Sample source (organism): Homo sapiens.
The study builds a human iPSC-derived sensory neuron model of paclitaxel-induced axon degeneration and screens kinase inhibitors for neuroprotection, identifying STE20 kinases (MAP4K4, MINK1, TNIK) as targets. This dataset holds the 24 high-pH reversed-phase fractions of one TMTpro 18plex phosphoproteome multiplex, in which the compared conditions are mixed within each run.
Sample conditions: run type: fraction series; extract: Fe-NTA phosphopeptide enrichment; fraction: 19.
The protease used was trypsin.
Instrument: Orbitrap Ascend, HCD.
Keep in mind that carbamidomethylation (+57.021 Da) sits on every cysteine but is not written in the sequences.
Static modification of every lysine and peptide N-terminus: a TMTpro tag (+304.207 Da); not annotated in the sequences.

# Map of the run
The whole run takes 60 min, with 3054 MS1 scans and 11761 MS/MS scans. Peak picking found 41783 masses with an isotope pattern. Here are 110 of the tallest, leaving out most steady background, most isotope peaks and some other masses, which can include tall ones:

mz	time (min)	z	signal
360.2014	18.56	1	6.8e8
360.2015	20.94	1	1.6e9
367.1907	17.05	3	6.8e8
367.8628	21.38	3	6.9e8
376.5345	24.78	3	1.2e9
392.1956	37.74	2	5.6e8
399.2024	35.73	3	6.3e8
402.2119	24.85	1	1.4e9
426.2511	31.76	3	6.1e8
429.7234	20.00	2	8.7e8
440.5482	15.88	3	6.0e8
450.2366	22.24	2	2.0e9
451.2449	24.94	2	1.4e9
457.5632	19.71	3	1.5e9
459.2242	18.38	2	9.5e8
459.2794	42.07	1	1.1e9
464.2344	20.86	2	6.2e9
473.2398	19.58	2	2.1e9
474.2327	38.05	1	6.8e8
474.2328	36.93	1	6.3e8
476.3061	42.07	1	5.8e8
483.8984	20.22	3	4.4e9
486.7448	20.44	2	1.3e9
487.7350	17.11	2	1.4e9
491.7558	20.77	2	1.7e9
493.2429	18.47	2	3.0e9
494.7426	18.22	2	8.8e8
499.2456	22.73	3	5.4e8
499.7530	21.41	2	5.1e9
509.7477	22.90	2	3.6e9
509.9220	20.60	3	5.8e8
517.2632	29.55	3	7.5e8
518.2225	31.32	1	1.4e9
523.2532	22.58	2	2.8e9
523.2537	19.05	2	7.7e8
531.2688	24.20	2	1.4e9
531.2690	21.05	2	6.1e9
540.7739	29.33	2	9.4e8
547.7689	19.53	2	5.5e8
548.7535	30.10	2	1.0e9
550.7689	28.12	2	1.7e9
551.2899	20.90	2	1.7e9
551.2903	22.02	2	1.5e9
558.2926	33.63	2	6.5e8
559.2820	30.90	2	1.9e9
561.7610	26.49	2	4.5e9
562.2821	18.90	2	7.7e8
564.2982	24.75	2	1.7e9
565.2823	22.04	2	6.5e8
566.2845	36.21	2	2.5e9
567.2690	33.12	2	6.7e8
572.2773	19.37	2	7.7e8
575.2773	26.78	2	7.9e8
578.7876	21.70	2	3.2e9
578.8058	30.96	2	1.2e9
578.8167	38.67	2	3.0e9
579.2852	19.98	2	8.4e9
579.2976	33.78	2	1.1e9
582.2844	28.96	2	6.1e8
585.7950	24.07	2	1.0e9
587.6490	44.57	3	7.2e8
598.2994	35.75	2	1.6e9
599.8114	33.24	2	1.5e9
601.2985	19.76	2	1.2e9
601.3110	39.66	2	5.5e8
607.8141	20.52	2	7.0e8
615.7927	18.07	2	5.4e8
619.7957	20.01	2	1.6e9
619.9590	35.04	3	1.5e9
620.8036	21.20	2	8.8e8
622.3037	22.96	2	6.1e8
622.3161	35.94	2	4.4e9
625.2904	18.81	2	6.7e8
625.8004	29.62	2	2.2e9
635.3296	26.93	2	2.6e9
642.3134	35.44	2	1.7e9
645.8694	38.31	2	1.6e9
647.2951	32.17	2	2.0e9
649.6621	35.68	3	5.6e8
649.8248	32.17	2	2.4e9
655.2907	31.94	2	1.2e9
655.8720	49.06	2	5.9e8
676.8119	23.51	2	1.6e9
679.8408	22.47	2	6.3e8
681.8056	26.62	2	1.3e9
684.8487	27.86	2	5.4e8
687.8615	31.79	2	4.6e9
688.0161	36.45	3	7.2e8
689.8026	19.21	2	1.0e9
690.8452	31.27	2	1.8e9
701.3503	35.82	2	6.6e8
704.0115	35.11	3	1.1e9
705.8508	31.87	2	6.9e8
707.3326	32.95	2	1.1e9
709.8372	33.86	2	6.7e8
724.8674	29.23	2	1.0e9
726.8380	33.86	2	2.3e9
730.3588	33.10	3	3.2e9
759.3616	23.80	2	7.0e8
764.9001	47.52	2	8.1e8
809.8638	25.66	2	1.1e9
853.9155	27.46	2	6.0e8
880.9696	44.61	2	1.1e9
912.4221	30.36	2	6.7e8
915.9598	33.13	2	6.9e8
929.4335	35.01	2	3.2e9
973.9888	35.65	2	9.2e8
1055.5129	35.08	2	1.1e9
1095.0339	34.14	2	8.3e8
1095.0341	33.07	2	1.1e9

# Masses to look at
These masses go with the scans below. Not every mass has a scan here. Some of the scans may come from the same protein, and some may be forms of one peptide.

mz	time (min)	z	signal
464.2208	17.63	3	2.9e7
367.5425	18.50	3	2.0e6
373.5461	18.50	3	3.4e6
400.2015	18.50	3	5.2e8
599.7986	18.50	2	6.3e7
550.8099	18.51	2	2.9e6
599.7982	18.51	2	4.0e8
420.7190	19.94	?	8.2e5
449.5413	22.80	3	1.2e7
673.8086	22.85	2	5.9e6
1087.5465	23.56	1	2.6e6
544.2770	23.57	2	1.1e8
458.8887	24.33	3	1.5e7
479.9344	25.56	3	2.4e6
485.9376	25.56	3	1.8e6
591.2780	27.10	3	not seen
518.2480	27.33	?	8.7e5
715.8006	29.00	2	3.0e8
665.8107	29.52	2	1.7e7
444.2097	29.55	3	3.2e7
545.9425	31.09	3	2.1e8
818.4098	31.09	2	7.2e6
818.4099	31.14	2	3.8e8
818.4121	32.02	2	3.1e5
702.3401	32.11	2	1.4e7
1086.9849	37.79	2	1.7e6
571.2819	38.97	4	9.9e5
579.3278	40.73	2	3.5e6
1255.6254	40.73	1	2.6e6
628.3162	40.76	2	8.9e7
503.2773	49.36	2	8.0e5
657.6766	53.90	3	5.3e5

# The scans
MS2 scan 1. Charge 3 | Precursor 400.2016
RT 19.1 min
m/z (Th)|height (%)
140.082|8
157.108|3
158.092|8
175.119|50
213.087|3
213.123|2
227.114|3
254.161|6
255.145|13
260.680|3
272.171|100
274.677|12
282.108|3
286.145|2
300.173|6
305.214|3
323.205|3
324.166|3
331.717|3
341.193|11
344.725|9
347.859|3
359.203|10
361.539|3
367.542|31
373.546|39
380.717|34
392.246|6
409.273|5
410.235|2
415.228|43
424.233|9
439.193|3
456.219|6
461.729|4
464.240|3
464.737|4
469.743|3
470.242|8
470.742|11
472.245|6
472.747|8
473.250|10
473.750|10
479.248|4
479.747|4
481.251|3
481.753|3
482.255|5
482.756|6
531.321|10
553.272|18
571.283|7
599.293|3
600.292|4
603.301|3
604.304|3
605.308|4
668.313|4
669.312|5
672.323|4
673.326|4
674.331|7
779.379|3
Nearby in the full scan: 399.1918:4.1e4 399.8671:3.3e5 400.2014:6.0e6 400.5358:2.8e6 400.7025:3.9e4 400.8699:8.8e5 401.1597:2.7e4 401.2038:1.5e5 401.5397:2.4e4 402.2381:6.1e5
Rank 1: SRPDS[Phospho]PR (0.99)
From: Nipped-B-like protein (NIPBL, Q6KC79)
Ion assignments: 157.108 [y1-H2O], 158.092 [y1-NH3], 175.119 [y1], 213.087 [internal PD], 254.161 [y2-H2O], 255.145 [y2-NH3], 272.171 [y2], 274.677 [b2²⁺], 305.214 [cleaved tag], 323.205 [b3²⁺], 341.193 [y3-H3PO4], 367.542 [prec-H3PO4³⁺], 380.717 [b4²⁺], 392.246 [b1], 415.228 [b5-H3PO4²⁺], 456.219 [y4-H3PO4], 531.321 [b2-NH3], 553.272 [y5-H3PO4]

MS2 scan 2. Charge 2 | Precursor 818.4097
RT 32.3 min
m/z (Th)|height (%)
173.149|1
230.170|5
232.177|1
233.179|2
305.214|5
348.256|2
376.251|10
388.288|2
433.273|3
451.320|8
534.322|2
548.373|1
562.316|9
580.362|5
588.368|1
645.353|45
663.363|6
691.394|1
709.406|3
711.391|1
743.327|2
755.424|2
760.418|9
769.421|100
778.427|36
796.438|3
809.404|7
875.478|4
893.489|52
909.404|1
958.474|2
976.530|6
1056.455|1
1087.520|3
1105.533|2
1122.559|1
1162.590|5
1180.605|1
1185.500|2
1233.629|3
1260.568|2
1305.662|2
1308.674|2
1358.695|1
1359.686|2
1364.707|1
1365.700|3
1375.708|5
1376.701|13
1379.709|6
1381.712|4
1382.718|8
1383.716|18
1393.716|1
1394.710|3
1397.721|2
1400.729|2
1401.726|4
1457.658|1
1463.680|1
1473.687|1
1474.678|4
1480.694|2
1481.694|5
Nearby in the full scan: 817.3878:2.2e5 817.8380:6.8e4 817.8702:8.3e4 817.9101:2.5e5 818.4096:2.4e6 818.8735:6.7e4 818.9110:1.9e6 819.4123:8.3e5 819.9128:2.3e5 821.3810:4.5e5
Rank 1: AGET[Phospho]PSEEK (0.99)
From: Neuromodulin (GAP43, P17677)
Ion assignments: 305.214 [cleaved tag], 348.256 [a1], 376.251 [b1], 433.273 [b2], 451.320 [y1], 534.322 [a3], 562.316 [b3], 580.362 [y2], 645.353 [b4-H3PO4], 691.394 [y3-H2O], 709.406 [y3], 743.327 [b4], 769.421 [prec-H3PO4²⁺], 778.427 [y4-H2O], 796.438 [y4], 809.404 [prec-H2O²⁺], 875.478 [y5-H2O], 893.489 [y5], 909.404 [b6-H2O], 958.474 [b7-H3PO4], 976.530 [y6-H3PO4], 1056.455 [b7], 1087.520 [b8-H3PO4], 1162.590 [y8-H3PO4], 1185.500 [b8], 1260.568 [y8]

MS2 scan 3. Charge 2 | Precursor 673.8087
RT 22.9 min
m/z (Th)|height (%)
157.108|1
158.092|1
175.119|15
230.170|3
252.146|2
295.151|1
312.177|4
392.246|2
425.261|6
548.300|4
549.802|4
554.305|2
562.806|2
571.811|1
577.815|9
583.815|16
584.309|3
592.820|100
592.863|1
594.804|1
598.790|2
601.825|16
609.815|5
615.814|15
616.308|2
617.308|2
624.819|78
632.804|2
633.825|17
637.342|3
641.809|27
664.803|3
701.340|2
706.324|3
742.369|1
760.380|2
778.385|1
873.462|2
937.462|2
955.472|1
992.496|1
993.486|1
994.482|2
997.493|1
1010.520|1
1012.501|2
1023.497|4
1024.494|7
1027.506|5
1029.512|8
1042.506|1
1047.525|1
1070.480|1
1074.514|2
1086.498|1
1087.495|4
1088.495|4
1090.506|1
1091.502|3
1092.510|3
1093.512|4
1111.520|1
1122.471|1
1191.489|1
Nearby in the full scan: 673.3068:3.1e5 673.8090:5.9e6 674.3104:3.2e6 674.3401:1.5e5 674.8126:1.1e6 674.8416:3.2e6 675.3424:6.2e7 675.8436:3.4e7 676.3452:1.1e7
Rank 1: SS[Phospho]SM[Oxidation]ELHR (0.50); else SSS[Phospho]M[Oxidation]ELHR (0.45)
The peaks do not settle the modification site.
From: DENN domain-containing protein 4C (DENND4C, Q5VZ89)
Ion assignments (top candidate): 157.108 [y1-H2O], 158.092 [y1-NH3], 175.119 [y1], 295.151 [y2-NH3], 312.177 [y2], 392.246 [b1], 425.261 [y3], 548.300 [b3-H3PO4], 554.305 [y4], 624.819 [prec-H3PO4²⁺], 637.342 [y5-CH4SO], 641.809 [prec-CH4SO²⁺], 664.803 [prec-H2O²⁺], 701.340 [y5], 937.462 [b6-H3PO4], 1074.514 [b7-H3PO4]

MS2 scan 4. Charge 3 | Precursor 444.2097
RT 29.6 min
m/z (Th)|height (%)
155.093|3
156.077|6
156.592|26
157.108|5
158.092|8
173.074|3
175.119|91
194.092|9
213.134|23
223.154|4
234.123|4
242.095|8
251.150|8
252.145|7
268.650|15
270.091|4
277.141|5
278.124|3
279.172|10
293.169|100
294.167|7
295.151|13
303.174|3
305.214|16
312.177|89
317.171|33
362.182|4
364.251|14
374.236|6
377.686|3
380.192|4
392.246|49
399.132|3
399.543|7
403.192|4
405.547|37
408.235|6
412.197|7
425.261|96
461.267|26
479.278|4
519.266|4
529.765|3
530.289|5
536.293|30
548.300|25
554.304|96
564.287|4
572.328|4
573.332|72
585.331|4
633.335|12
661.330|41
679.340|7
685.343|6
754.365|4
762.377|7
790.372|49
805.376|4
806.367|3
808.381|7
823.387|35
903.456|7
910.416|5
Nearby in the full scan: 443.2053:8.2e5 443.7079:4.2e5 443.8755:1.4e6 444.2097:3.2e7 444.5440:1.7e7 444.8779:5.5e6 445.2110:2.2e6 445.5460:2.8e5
Rank 1: SSS[Phospho]MELHR (0.98)
From: DENN domain-containing protein 4C (DENND4C, Q5VZ89)
Ion assignments: 156.592 [y2²⁺], 157.108 [y1-H2O], 158.092 [y1-NH3], 175.119 [y1], 213.134 [y3²⁺], 223.154 [internal LH-CO], 251.150 [internal LH], 268.650 [y4-H2O²⁺], 294.167 [y2-H2O], 295.151 [y2-NH3], 305.214 [cleaved tag], 312.177 [y2], 362.182 [internal ELH-H2O], 364.251 [a1], 377.686 [y6-H3PO4²⁺], 380.192 [internal ELH], 392.246 [b1], 408.235 [y3-NH3], 425.261 [y3], 461.267 [b2-H2O], 479.278 [b2], 529.765 [b7-H3PO4²⁺], 536.293 [y4-H2O], 548.300 [b3-H3PO4], 554.304 [y4], 679.340 [b4-H3PO4], 685.343 [y5], 754.365 [y6-H3PO4], 808.381 [b5-H3PO4]

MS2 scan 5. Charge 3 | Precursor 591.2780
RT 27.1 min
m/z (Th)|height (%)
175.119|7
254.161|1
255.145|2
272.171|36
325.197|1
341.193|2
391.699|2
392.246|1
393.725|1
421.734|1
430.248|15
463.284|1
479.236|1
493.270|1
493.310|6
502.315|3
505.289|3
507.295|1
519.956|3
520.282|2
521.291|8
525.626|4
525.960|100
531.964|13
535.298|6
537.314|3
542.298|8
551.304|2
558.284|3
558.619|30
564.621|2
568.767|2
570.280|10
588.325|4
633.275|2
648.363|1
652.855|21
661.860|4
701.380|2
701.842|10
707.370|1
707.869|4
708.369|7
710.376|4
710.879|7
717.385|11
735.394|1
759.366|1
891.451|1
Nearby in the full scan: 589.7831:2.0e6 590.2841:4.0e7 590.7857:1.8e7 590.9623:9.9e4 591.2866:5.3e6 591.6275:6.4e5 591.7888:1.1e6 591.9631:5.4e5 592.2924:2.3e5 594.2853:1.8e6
Rank 1: SAGAGS[Phospho]PARPPS[Phospho]PR (0.99)
From: U7 snRNA-associated Sm-like protein LSm11 (LSM11, P83369)
Ion assignments: 175.119 [y1], 254.161 [y2-H2O], 255.145 [y2-NH3], 272.171 [y2], 325.197 [internal PAR], 341.193 [y3-H3PO4], 392.246 [b1], 430.248 [y8-H3PO4²⁺], 463.284 [b2], 479.236 [y8²⁺], 521.291 [b9-H3PO4²⁺], 535.298 [y5-H3PO4], 558.619 [prec-H3PO4³⁺], 570.280 [b9²⁺], 633.275 [y5], 648.363 [b5], 701.842 [b12-H3PO4²⁺], 717.385 [b6-H3PO4]

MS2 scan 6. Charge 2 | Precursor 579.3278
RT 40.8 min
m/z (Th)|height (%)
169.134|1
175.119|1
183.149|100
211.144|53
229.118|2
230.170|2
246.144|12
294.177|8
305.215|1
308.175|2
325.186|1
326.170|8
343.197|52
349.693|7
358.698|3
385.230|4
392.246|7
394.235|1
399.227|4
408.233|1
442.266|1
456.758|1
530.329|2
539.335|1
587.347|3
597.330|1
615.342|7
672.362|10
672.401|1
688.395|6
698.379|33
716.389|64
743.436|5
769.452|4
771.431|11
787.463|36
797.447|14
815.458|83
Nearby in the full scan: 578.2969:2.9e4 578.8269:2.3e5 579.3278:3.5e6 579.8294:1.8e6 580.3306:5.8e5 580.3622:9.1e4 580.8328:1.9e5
Rank 1: SGS[Dehydrated]PTVPIN (0.80); else something unlisted (0.20)
From: a variant or close relative of Calcium/calmodulin-dependent protein kinase type II subunit delta (CAMK2D, Q13557), if the peptide is right
Ion assignments: 183.149 [internal PI-CO], 211.144 [internal PI], 229.118 [y2-NH3], 246.144 [y2], 305.215 [cleaved tag], 325.186 [y3-H2O], 326.170 [y3-NH3], 343.197 [y3], 392.246 [b1], 442.266 [y4], 587.347 [a4], 597.330 [b4-H2O], 615.342 [b4], 688.395 [a5], 698.379 [b5-H2O], 716.389 [b5], 787.463 [a6], 797.447 [b6-H2O], 815.458 [b6]

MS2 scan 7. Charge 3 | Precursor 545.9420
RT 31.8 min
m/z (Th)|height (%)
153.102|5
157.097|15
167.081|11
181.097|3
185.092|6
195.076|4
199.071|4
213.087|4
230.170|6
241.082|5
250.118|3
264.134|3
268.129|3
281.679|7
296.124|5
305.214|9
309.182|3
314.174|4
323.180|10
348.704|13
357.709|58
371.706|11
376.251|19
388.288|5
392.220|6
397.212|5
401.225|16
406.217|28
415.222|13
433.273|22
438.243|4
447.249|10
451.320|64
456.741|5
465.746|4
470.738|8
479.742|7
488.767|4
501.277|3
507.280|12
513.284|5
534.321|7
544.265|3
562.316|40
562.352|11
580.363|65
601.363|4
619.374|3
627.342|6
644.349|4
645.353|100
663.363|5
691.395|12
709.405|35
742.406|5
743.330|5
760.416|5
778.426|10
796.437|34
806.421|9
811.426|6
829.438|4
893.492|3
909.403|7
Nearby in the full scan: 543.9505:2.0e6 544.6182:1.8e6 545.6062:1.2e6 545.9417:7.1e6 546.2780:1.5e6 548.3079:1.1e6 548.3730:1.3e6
The same neutral mass as scan 2, in a different charge state. Shared peaks include that scan's b2, b3, b4, y1, y2, y3, y4 and y5.
Rank 1: AGET[Phospho]PSEEK (0.99)
From: Neuromodulin (GAP43, P17677)
Ion assignments: 157.097 [internal PS-CO], 167.081 [internal PS-H2O], 185.092 [internal PS], 281.679 [y2-H2O²⁺], 305.214 [cleaved tag], 376.251 [b1], 433.273 [b2], 438.243 [y5-H2O²⁺], 447.249 [y5²⁺], 451.320 [y1], 488.767 [y6-H3PO4²⁺], 513.284 [prec-H3PO4³⁺], 534.321 [a3], 562.316 [b3], 562.352 [y2-H2O], 580.363 [y2], 645.353 [b4-H3PO4], 691.395 [y3-H2O], 709.405 [y3], 742.406 [b5-H3PO4], 743.330 [b4], 778.426 [y4-H2O], 796.437 [y4], 829.438 [b6-H3PO4], 893.492 [y5], 909.403 [b6-H2O]

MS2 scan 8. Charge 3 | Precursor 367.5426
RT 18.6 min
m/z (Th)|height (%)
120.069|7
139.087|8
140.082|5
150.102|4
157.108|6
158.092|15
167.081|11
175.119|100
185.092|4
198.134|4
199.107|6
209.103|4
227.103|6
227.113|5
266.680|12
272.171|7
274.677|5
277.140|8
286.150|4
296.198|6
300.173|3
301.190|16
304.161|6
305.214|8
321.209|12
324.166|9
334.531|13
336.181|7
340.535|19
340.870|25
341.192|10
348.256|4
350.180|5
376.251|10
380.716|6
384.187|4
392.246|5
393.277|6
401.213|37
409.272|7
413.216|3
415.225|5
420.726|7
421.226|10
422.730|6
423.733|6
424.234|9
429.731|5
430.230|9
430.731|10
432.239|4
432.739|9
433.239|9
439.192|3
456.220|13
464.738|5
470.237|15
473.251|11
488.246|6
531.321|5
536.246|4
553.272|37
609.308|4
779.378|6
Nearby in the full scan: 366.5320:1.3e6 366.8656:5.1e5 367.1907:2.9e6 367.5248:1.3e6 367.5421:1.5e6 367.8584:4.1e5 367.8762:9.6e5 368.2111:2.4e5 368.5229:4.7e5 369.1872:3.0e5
Relative to scan 1, the neutral mass is about 97.98 Da lighter. Shared peaks include scan 1's b1, b2²⁺, b4²⁺, y1 and y2.
Rank 1: SRPDS[Dehydrated]PR (0.90)
From: Nipped-B-like protein (NIPBL, Q6KC79)
Ion assignments: 157.108 [y1-H2O], 158.092 [y1-NH3], 175.119 [y1], 272.171 [y2], 274.677 [b2²⁺], 277.140 [y5²⁺], 305.214 [cleaved tag], 324.166 [y3-NH3], 341.192 [y3], 380.716 [b4²⁺], 392.246 [b1], 415.225 [b5²⁺], 439.192 [y4-NH3], 456.220 [y4], 531.321 [b2-NH3], 536.246 [y5-NH3], 553.272 [y5]

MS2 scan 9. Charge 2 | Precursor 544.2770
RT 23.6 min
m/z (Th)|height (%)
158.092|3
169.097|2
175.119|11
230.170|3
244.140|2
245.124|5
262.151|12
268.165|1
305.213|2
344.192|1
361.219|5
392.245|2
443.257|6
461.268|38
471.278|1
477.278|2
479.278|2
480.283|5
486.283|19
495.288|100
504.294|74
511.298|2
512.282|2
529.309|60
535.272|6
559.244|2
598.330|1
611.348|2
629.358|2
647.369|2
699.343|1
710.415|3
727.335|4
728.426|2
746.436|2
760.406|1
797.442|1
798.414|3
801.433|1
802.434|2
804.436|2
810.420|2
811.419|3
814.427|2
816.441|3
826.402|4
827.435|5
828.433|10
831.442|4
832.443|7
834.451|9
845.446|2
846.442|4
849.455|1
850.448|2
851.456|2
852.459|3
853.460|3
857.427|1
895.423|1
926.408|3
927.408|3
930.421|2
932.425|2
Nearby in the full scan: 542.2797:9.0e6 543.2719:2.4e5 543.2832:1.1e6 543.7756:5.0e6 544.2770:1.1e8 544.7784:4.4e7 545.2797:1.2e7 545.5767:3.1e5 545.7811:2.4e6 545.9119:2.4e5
Rank 1: SS[Phospho]PAVSR (0.99)
From: DENN domain-containing protein 4C (DENND4C, Q5VZ89)
Ion assignments: 158.092 [y1-NH3], 169.097 [internal PA], 175.119 [y1], 244.140 [y2-H2O], 245.124 [y2-NH3], 262.151 [y2], 268.165 [internal PAV], 305.213 [cleaved tag], 344.192 [y3-NH3], 361.219 [y3], 392.245 [b1], 461.268 [b2-H3PO4], 495.288 [prec-H3PO4²⁺], 511.298 [y5-H2O], 512.282 [y5-NH3], 529.309 [y5], 535.272 [prec-H2O²⁺], 559.244 [b2], 598.330 [y6-H3PO4], 629.358 [b4-H3PO4], 699.343 [a4], 727.335 [b4], 728.426 [b5-H3PO4], 826.402 [b5], 895.423 [b6-H2O]

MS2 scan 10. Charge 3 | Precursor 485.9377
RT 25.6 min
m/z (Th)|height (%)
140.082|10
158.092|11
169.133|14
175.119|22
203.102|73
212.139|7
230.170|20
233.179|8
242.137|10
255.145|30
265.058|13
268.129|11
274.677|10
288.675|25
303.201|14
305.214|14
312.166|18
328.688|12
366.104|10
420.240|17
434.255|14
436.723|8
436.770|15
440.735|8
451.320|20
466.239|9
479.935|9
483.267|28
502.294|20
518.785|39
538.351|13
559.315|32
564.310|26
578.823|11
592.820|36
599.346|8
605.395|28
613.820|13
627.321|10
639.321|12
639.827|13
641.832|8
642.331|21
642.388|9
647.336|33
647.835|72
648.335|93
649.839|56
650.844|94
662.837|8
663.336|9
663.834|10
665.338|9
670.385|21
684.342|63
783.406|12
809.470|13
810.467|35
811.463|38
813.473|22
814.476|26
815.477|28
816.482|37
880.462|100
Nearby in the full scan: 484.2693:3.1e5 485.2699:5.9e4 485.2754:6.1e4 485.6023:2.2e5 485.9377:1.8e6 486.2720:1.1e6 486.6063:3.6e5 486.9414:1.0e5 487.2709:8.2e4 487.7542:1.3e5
Rank 1: DRPVGGSPGGPR (0.99)
From: E3 ubiquitin-protein ligase ZNRF2 (ZNRF2, Q8NHG8)
Ion assignments: 158.092 [y1-NH3], 175.119 [y1], 242.137 [y5²⁺], 255.145 [y2-NH3], 288.675 [b2²⁺], 305.214 [cleaved tag], 312.166 [y3-NH3], 328.688 [b3-NH3²⁺], 420.240 [b1], 440.735 [y10²⁺], 466.239 [y5-NH3], 479.935 [prec-H2O³⁺], 483.267 [y5], 518.785 [y11²⁺], 559.315 [b2-NH3], 564.310 [b9²⁺], 592.820 [b10²⁺], 627.321 [y7], 684.342 [y8], 783.406 [y9], 880.462 [y10]

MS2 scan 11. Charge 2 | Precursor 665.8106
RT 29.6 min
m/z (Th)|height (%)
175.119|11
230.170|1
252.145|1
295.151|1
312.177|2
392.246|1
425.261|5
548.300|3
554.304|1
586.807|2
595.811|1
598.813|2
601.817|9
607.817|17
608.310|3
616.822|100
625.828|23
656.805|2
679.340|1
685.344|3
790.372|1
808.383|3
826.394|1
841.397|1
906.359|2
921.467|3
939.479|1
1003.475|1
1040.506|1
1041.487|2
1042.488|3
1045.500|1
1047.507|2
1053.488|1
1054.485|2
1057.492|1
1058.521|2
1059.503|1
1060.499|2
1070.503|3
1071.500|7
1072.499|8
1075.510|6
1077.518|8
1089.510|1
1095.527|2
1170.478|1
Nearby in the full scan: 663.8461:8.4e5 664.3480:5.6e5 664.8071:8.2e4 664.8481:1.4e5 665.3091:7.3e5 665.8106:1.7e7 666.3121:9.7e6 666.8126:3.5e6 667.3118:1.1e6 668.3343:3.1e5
The same neutral mass as scan 4, in a different charge state and at about the same time. The peaks in common include that scan's b1, y1, y2, y3, y4 and y5.
Rank 1: SSS[Phospho]MELHR (0.50); else SS[Phospho]SMELHR (0.45)
The peaks do not settle the modification site.
From: DENN domain-containing protein 4C (DENND4C, Q5VZ89)
Ion assignments (top candidate): 175.119 [y1], 295.151 [y2-NH3], 312.177 [y2], 392.246 [b1], 425.261 [y3], 548.300 [b3-H3PO4], 554.304 [y4], 616.822 [prec-H3PO4²⁺], 656.805 [prec-H2O²⁺], 679.340 [b4-H3PO4], 685.344 [y5], 808.383 [b5-H3PO4], 841.397 [y7-H3PO4], 906.359 [b5], 921.467 [b6-H3PO4], 1058.521 [b7-H3PO4]

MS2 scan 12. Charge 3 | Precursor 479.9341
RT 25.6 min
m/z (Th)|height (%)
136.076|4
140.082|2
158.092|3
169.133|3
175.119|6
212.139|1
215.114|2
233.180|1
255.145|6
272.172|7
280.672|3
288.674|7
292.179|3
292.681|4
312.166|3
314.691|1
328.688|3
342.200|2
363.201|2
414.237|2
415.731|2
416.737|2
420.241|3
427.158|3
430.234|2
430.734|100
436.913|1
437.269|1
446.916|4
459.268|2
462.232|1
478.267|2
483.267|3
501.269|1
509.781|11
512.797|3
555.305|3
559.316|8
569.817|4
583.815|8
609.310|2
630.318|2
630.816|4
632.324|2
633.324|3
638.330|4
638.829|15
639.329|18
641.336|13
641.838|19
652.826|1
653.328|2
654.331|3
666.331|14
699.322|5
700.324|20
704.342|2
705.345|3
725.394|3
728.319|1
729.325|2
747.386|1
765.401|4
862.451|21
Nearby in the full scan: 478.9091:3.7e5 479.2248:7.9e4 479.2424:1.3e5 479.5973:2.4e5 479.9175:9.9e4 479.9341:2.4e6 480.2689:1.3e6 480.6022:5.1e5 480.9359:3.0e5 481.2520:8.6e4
Relative to scan 10, this peptide measures about 18.01 Da lighter. The peaks in common include that scan's b1, b2²⁺, y1 and y5. Shifted by that mass, divided by the ion's charge: scan 10's b9²⁺ to 555.305, b10²⁺ to 583.815, y7 to 609.310, y8 to 666.331, y9 to 765.401.
Rank 1: DRPVGGS[Dehydrated]PGGPR (0.85); else something unlisted (0.15)
From: E3 ubiquitin-protein ligase ZNRF2 (ZNRF2, Q8NHG8)
Ion assignments: 158.092 [y1-NH3], 175.119 [y1], 255.145 [y2-NH3], 272.172 [y2], 288.674 [b2²⁺], 312.166 [y3-NH3], 328.688 [b3-NH3²⁺], 420.241 [b1], 478.267 [b7²⁺], 483.267 [y5], 501.269 [y11-NH3²⁺], 509.781 [y11²⁺], 555.305 [b9²⁺], 559.316 [b2-NH3], 583.815 [b10²⁺], 609.310 [y7], 666.331 [y8], 747.386 [y9-H2O], 765.401 [y9], 862.451 [y10]

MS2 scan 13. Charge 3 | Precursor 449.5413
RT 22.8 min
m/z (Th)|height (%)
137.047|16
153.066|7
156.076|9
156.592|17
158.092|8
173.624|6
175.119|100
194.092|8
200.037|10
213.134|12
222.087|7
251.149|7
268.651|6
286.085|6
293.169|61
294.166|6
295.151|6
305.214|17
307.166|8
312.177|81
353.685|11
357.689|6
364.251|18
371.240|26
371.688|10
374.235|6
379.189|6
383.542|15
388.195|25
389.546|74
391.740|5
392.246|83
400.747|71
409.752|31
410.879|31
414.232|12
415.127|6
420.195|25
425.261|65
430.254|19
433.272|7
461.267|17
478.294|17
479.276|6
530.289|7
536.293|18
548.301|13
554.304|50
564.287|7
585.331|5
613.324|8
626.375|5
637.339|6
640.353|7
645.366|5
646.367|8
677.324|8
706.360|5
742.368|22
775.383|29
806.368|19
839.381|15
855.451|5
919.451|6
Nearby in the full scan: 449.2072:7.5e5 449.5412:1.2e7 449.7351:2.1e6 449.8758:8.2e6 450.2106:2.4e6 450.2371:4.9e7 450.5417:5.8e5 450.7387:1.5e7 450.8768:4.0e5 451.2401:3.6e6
Compared with scan 4, this peptide measures about 15.99 Da heavier. Recurring here: that scan's b1, b2, y1, y2, y2²⁺, y3, y3²⁺ and y4.
Rank 1: SSS[Phospho]M[Oxidation]ELHR (0.90); else SS[Phospho]SM[Oxidation]ELHR (0.10)
The peaks do not settle the modification site.
From: DENN domain-containing protein 4C (DENND4C, Q5VZ89)
Ion assignments (top candidate): 156.592 [y2²⁺], 158.092 [y1-NH3], 175.119 [y1], 213.134 [y3²⁺], 251.149 [internal LH], 268.651 [y4-H2O²⁺], 294.166 [y2-H2O], 295.151 [y2-NH3], 305.214 [cleaved tag], 312.177 [y2], 364.251 [a1], 392.246 [b1], 425.261 [y3], 461.267 [b2-H2O], 479.276 [b2], 536.293 [y4-H2O], 548.301 [b3-H3PO4], 554.304 [y4], 637.339 [y5-CH4SO]

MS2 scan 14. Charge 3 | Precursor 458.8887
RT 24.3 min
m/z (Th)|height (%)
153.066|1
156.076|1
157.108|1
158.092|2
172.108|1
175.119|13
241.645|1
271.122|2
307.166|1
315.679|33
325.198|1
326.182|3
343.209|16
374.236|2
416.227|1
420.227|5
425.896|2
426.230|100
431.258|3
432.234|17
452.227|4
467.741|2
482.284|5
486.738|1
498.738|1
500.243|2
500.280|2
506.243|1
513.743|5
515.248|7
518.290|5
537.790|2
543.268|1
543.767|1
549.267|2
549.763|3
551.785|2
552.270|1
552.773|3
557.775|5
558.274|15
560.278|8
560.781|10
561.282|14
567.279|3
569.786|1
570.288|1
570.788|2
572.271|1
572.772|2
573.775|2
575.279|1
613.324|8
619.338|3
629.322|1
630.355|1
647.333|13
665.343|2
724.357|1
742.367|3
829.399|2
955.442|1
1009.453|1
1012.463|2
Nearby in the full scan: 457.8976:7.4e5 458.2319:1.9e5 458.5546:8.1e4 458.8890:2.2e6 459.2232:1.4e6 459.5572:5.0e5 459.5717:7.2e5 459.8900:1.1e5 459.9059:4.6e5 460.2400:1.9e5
Rank 1: S[Phospho]GSEMRPAR (0.98)
From: Sorbin and SH3 domain-containing protein 1 (SORBS1, Q9BX66)
Ion assignments: 157.108 [y1-H2O], 158.092 [y1-NH3], 172.108 [y3²⁺], 175.119 [y1], 241.645 [y4-NH3²⁺], 307.166 [y5-NH3²⁺], 315.679 [y5²⁺], 325.198 [y3-H2O], 326.182 [y3-NH3], 343.209 [y3], 426.230 [prec-H3PO4³⁺], 431.258 [b2-H3PO4], 452.227 [y8²⁺], 467.741 [b6-H3PO4²⁺], 482.284 [y4-NH3], 518.290 [b3-H3PO4], 551.785 [b8-H3PO4²⁺], 613.324 [y5-NH3], 630.355 [y5], 647.333 [b4-H3PO4], 742.367 [y6-NH3], 829.399 [y7-NH3]

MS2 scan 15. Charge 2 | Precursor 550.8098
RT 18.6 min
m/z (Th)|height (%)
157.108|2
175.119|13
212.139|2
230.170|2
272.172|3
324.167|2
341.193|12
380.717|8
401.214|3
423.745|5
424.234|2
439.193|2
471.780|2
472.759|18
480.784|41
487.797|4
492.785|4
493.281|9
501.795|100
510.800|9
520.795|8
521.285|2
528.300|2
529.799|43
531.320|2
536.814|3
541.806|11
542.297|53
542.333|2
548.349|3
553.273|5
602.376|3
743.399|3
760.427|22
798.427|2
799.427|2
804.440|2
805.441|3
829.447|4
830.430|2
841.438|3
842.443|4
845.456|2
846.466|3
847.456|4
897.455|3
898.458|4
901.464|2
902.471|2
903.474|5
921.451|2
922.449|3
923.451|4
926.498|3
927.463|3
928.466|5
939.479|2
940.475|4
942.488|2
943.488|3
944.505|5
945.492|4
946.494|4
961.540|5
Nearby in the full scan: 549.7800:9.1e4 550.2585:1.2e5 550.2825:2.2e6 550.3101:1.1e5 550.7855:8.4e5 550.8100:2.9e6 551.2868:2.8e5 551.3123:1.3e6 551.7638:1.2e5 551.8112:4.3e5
The same neutral mass and time as scan 8, whose b4²⁺, y2, y3 and y5 are here too. So it is probably the same peptide, though this scan can't settle it alone.
Rank 1: unknown

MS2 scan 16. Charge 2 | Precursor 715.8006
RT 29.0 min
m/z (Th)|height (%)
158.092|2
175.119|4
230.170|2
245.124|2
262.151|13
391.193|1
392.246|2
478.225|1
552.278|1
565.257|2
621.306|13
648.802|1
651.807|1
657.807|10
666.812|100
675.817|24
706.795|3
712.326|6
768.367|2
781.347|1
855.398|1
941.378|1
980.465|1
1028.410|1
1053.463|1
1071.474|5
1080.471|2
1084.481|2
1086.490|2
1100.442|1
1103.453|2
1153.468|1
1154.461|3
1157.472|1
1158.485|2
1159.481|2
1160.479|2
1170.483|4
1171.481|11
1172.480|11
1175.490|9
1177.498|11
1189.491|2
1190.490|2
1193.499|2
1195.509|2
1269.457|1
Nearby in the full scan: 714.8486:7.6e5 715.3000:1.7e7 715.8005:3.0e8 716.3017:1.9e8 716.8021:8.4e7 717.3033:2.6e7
Rank 1: SCS[Phospho]FSSESR (0.99)
From: DENN domain-containing protein 4C (DENND4C, Q5VZ89)
Ion assignments: 158.092 [y1-NH3], 175.119 [y1], 245.124 [y2-NH3], 262.151 [y2], 391.193 [y3], 392.246 [b1], 478.225 [y4], 552.278 [b2], 565.257 [y5], 666.812 [prec-H3PO4²⁺], 706.795 [prec-H2O²⁺], 712.326 [y6], 768.367 [b4-H3PO4], 781.347 [y7-H3PO4], 855.398 [b5-H3PO4], 941.378 [y8-H3PO4], 1071.474 [b7-H3PO4]

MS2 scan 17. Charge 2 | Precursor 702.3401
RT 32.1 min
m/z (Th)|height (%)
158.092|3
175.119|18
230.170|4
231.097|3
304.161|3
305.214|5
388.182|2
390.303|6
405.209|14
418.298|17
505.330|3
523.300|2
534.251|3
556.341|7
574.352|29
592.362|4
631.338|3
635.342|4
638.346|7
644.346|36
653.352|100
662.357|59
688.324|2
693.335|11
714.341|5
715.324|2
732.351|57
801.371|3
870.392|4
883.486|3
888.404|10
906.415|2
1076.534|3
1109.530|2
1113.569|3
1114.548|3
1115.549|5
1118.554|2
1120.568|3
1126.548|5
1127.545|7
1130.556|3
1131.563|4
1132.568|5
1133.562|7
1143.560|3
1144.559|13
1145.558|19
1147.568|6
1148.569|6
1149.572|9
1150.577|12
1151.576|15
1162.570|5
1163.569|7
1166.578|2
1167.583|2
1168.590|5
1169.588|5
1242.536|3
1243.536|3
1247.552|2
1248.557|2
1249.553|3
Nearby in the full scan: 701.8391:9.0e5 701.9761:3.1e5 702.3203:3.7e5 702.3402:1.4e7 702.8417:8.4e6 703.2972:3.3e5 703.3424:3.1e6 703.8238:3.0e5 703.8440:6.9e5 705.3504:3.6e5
Rank 1: ISS[Phospho]PTETER (0.99)
From: Protein S100-A11 (S100A11, P31949)
Ion assignments: 158.092 [y1-NH3], 175.119 [y1], 231.097 [internal TE], 304.161 [y2], 305.214 [cleaved tag], 388.182 [y3-NH3], 390.303 [a1], 405.209 [y3], 418.298 [b1], 505.330 [b2], 534.251 [y4], 574.352 [b3-H3PO4], 653.352 [prec-H3PO4²⁺], 693.335 [prec-H2O²⁺], 714.341 [y6-H2O], 715.324 [y6-NH3], 732.351 [y6], 801.371 [y7-H3PO4], 888.404 [y8-H3PO4]

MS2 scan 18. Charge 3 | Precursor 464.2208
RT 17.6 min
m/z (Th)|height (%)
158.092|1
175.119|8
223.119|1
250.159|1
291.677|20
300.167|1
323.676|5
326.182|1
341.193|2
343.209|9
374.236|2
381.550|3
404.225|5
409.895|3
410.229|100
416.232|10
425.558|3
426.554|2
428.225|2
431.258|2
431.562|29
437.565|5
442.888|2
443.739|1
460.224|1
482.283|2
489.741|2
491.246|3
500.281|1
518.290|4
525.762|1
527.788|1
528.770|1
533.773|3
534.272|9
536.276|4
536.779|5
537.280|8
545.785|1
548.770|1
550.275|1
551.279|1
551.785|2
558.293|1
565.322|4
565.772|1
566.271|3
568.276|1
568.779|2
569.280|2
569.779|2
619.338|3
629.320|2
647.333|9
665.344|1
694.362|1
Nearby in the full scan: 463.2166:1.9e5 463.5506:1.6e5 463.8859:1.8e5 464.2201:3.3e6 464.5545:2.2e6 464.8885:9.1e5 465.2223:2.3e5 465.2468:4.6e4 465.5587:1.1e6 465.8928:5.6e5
Relative to scan 14, this peptide measures about 16.00 Da heavier. Shared peaks include that scan's y1 and y3. Shifted by that mass, divided by the ion's charge: that scan's y5²⁺ to 323.676, y8²⁺ to 460.224.
Rank 1: S[Phospho]GSEM[Oxidation]RPAR (0.95)
From: Sorbin and SH3 domain-containing protein 1 (SORBS1, Q9BX66)
Ion assignments: 158.092 [y1-NH3], 175.119 [y1], 250.159 [y4²⁺], 291.677 [y5-CH4SO²⁺], 323.676 [y5²⁺], 326.182 [y3-NH3], 343.209 [y3], 428.225 [y8-CH4SO²⁺], 431.258 [b2-H3PO4], 431.562 [prec-H3PO4³⁺], 442.888 [prec-CH4SO³⁺], 460.224 [y8²⁺], 482.283 [y4-NH3], 518.290 [b3-H3PO4], 629.320 [y5-NH3], 647.333 [b4-H3PO4]

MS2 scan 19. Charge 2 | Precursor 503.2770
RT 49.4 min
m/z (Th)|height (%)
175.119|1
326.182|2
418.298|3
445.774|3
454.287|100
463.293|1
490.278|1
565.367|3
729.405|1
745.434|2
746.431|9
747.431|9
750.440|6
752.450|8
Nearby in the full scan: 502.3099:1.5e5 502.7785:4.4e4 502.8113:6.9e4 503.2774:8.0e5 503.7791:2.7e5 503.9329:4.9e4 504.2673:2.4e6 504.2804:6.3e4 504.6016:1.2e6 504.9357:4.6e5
Rank 1: none found

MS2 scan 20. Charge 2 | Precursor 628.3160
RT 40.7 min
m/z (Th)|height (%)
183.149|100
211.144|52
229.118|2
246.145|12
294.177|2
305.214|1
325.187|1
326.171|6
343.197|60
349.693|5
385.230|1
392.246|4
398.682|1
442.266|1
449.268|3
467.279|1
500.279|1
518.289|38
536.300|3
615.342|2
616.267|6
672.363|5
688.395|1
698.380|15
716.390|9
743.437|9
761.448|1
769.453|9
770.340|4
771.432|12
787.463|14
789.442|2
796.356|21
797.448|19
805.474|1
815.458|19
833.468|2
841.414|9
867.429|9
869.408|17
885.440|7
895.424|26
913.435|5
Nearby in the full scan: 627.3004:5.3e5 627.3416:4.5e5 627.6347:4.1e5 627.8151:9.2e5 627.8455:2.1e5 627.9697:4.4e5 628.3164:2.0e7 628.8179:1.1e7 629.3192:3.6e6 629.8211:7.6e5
Rank 1: SGS[Phospho]PTVPIN (0.99)
From: a variant or close relative of Calcium/calmodulin-dependent protein kinase type II subunit delta (CAMK2D, Q13557)
Ion assignments: 183.149 [internal PI-CO], 211.144 [internal PI], 229.118 [y2-NH3], 246.145 [y2], 305.214 [cleaved tag], 325.187 [y3-H2O], 326.171 [y3-NH3], 343.197 [y3], 392.246 [b1], 442.266 [y4], 449.268 [b2], 518.289 [b3-H3PO4], 615.342 [b4-H3PO4], 616.267 [b3], 716.390 [b5-H3PO4], 796.356 [b5-H2O], 815.458 [b6-H3PO4], 885.440 [a6], 895.424 [b6-H2O], 913.435 [b6]

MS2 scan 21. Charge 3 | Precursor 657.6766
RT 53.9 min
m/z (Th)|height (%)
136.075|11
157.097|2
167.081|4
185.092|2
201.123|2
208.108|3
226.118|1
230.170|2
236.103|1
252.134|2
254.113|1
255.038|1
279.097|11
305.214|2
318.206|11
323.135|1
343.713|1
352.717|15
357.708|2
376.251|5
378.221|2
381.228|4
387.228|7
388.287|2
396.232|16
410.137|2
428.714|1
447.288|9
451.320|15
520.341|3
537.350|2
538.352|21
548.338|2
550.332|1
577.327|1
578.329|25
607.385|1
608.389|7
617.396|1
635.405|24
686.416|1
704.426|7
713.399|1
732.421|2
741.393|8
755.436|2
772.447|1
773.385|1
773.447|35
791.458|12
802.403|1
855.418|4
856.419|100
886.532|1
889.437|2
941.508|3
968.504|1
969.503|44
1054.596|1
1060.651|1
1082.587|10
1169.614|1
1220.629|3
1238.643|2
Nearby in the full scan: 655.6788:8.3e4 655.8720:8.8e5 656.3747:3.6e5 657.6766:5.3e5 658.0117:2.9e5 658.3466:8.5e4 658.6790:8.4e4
Rank 1: AAMYDIISS[Phospho]PSK (0.99)
From: Nipped-B-like protein (NIPBL, Q6KC79)
Ion assignments: 136.075 [Y immonium], 157.097 [internal PS-CO], 167.081 [internal PS-H2O], 185.092 [internal PS], 201.123 [internal IS], 255.038 [internal SS[Phospho]], 279.097 [internal YD], 305.214 [cleaved tag], 318.206 [y3²⁺], 352.717 [y4-H3PO4²⁺], 376.251 [b1], 396.232 [y5-H3PO4²⁺], 410.137 [internal MYD], 447.288 [b2], 451.320 [y1], 520.341 [y2-H2O], 538.352 [y2], 550.332 [a3], 578.329 [b3], 617.396 [y3-H2O], 635.405 [y3], 704.426 [y4-H3PO4], 713.399 [a4], 741.393 [b4], 791.458 [y5-H3PO4], 802.403 [y4], 856.419 [b5], 889.437 [y5], 941.508 [a6], 969.503 [b6], 1054.596 [a7], 1082.587 [b7], 1169.614 [b8], 1238.643 [b9-H3PO4]

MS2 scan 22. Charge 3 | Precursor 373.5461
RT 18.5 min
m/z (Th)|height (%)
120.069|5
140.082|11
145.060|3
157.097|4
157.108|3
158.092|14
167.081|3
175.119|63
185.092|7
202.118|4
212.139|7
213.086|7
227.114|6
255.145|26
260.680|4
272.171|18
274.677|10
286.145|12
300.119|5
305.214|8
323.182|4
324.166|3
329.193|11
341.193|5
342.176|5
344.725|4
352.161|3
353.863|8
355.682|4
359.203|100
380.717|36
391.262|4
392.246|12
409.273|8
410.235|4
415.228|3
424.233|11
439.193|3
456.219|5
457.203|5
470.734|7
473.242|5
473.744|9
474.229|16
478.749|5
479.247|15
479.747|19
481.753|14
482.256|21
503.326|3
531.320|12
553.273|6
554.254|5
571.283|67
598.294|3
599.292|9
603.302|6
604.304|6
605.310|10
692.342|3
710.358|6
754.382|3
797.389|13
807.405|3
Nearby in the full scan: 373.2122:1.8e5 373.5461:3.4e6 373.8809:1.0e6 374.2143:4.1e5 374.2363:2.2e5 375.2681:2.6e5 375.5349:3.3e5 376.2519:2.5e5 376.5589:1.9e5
Relative to scan 8, this peptide measures about 18.01 Da heavier. Recurring here: that scan's b1, b2²⁺, b4²⁺, y1 and y2. Shifted by that mass, divided by the ion's charge: that scan's b5²⁺ to 424.233, y3 to 359.203, y4 to 474.229, y5 to 571.283, y5²⁺ to 286.145.
Rank 1: SRPDSPR (0.99)
From: Nipped-B-like protein (NIPBL, Q6KC79)
Ion assignments: 157.097 [internal SP-CO], 157.108 [y1-H2O], 158.092 [y1-NH3], 167.081 [internal SP-H2O], 175.119 [y1], 185.092 [internal SP], 213.086 [internal PD], 255.145 [y2-NH3], 272.171 [y2], 274.677 [b2²⁺], 286.145 [y5²⁺], 300.119 [internal PDS], 305.214 [cleaved tag], 341.193 [y3-H2O], 342.176 [y3-NH3], 355.682 [y6-NH3²⁺], 359.203 [y3], 380.717 [b4²⁺], 392.246 [b1], 415.228 [b5-H2O²⁺], 424.233 [b5²⁺], 456.219 [y4-H2O], 457.203 [y4-NH3], 474.229 [y4], 531.320 [b2-NH3], 553.273 [y5-H2O], 554.254 [y5-NH3], 571.283 [y5], 710.358 [y6-NH3]

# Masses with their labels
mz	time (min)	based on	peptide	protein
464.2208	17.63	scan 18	S[Phospho]GSEM[Oxidation]RPAR	SORBS1
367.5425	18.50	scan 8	SRPDS[Dehydrated]PR	NIPBL
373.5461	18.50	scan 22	SRPDSPR	NIPBL
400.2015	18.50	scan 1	SRPDS[Phospho]PR	NIPBL
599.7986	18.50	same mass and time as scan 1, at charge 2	SRPDS[Phospho]PR	NIPBL
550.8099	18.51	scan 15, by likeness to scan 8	SRPDS[Dehydrated]PR	NIPBL
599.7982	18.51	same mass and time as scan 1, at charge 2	SRPDS[Phospho]PR	NIPBL
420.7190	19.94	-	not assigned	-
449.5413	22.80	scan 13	SSS[Phospho]M[Oxidation]ELHR (site uncertain)	DENND4C
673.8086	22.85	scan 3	SS[Phospho]SM[Oxidation]ELHR (site uncertain)	DENND4C
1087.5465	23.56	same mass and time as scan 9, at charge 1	SS[Phospho]PAVSR	DENND4C
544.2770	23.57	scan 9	SS[Phospho]PAVSR	DENND4C
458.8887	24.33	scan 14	S[Phospho]GSEMRPAR	SORBS1
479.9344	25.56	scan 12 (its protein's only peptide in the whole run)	DRPVGGS[Dehydrated]PGGPR	ZNRF2 (rests on one peptide)
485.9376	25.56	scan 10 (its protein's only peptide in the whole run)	DRPVGGSPGGPR	ZNRF2 (rests on one peptide)
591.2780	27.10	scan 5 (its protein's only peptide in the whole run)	SAGAGS[Phospho]PARPPS[Phospho]PR	LSM11 (rests on one peptide)
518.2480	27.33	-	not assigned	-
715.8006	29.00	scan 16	SCS[Phospho]FSSESR	DENND4C
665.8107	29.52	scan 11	SSS[Phospho]MELHR (site uncertain)	DENND4C
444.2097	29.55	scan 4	SSS[Phospho]MELHR	DENND4C
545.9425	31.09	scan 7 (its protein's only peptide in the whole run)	AGET[Phospho]PSEEK	GAP43 (rests on one peptide)
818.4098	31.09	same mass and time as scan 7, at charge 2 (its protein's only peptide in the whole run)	AGET[Phospho]PSEEK	GAP43 (rests on one peptide)
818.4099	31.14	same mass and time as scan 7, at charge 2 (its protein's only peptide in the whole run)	AGET[Phospho]PSEEK	GAP43 (rests on one peptide)
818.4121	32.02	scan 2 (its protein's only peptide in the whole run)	AGET[Phospho]PSEEK	GAP43 (rests on one peptide)
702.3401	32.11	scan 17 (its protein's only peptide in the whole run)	ISS[Phospho]PTETER	S100A11 (rests on one peptide)
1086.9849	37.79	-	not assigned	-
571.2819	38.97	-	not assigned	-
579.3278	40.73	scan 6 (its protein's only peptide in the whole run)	SGS[Dehydrated]PTVPIN (uncertain)	a variant or close relative of CAMK2D, if the peptide is right (rests on one peptide)
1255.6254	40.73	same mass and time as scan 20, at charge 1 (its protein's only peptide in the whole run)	SGS[Phospho]PTVPIN	a variant or close relative of CAMK2D (rests on one peptide)
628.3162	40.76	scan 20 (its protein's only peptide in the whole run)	SGS[Phospho]PTVPIN	a variant or close relative of CAMK2D (rests on one peptide)
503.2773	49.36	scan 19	not assigned	-
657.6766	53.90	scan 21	AAMYDIISS[Phospho]PSK	NIPBL

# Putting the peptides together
- Scans 1, 8, 21 and 22: 2 peptides of Nipped-B-like protein (NIPBL, Q6KC79). These scans cover residues 342-353 and 888-894 of its 2804 residues.
- Scans 3, 4, 9, 11, 13 and 16: 3 peptides of DENN domain-containing protein 4C (DENND4C, Q5VZ89). These scans cover residues 1044-1052, 1250-1257 and 1296-1302 of its 1909 residues.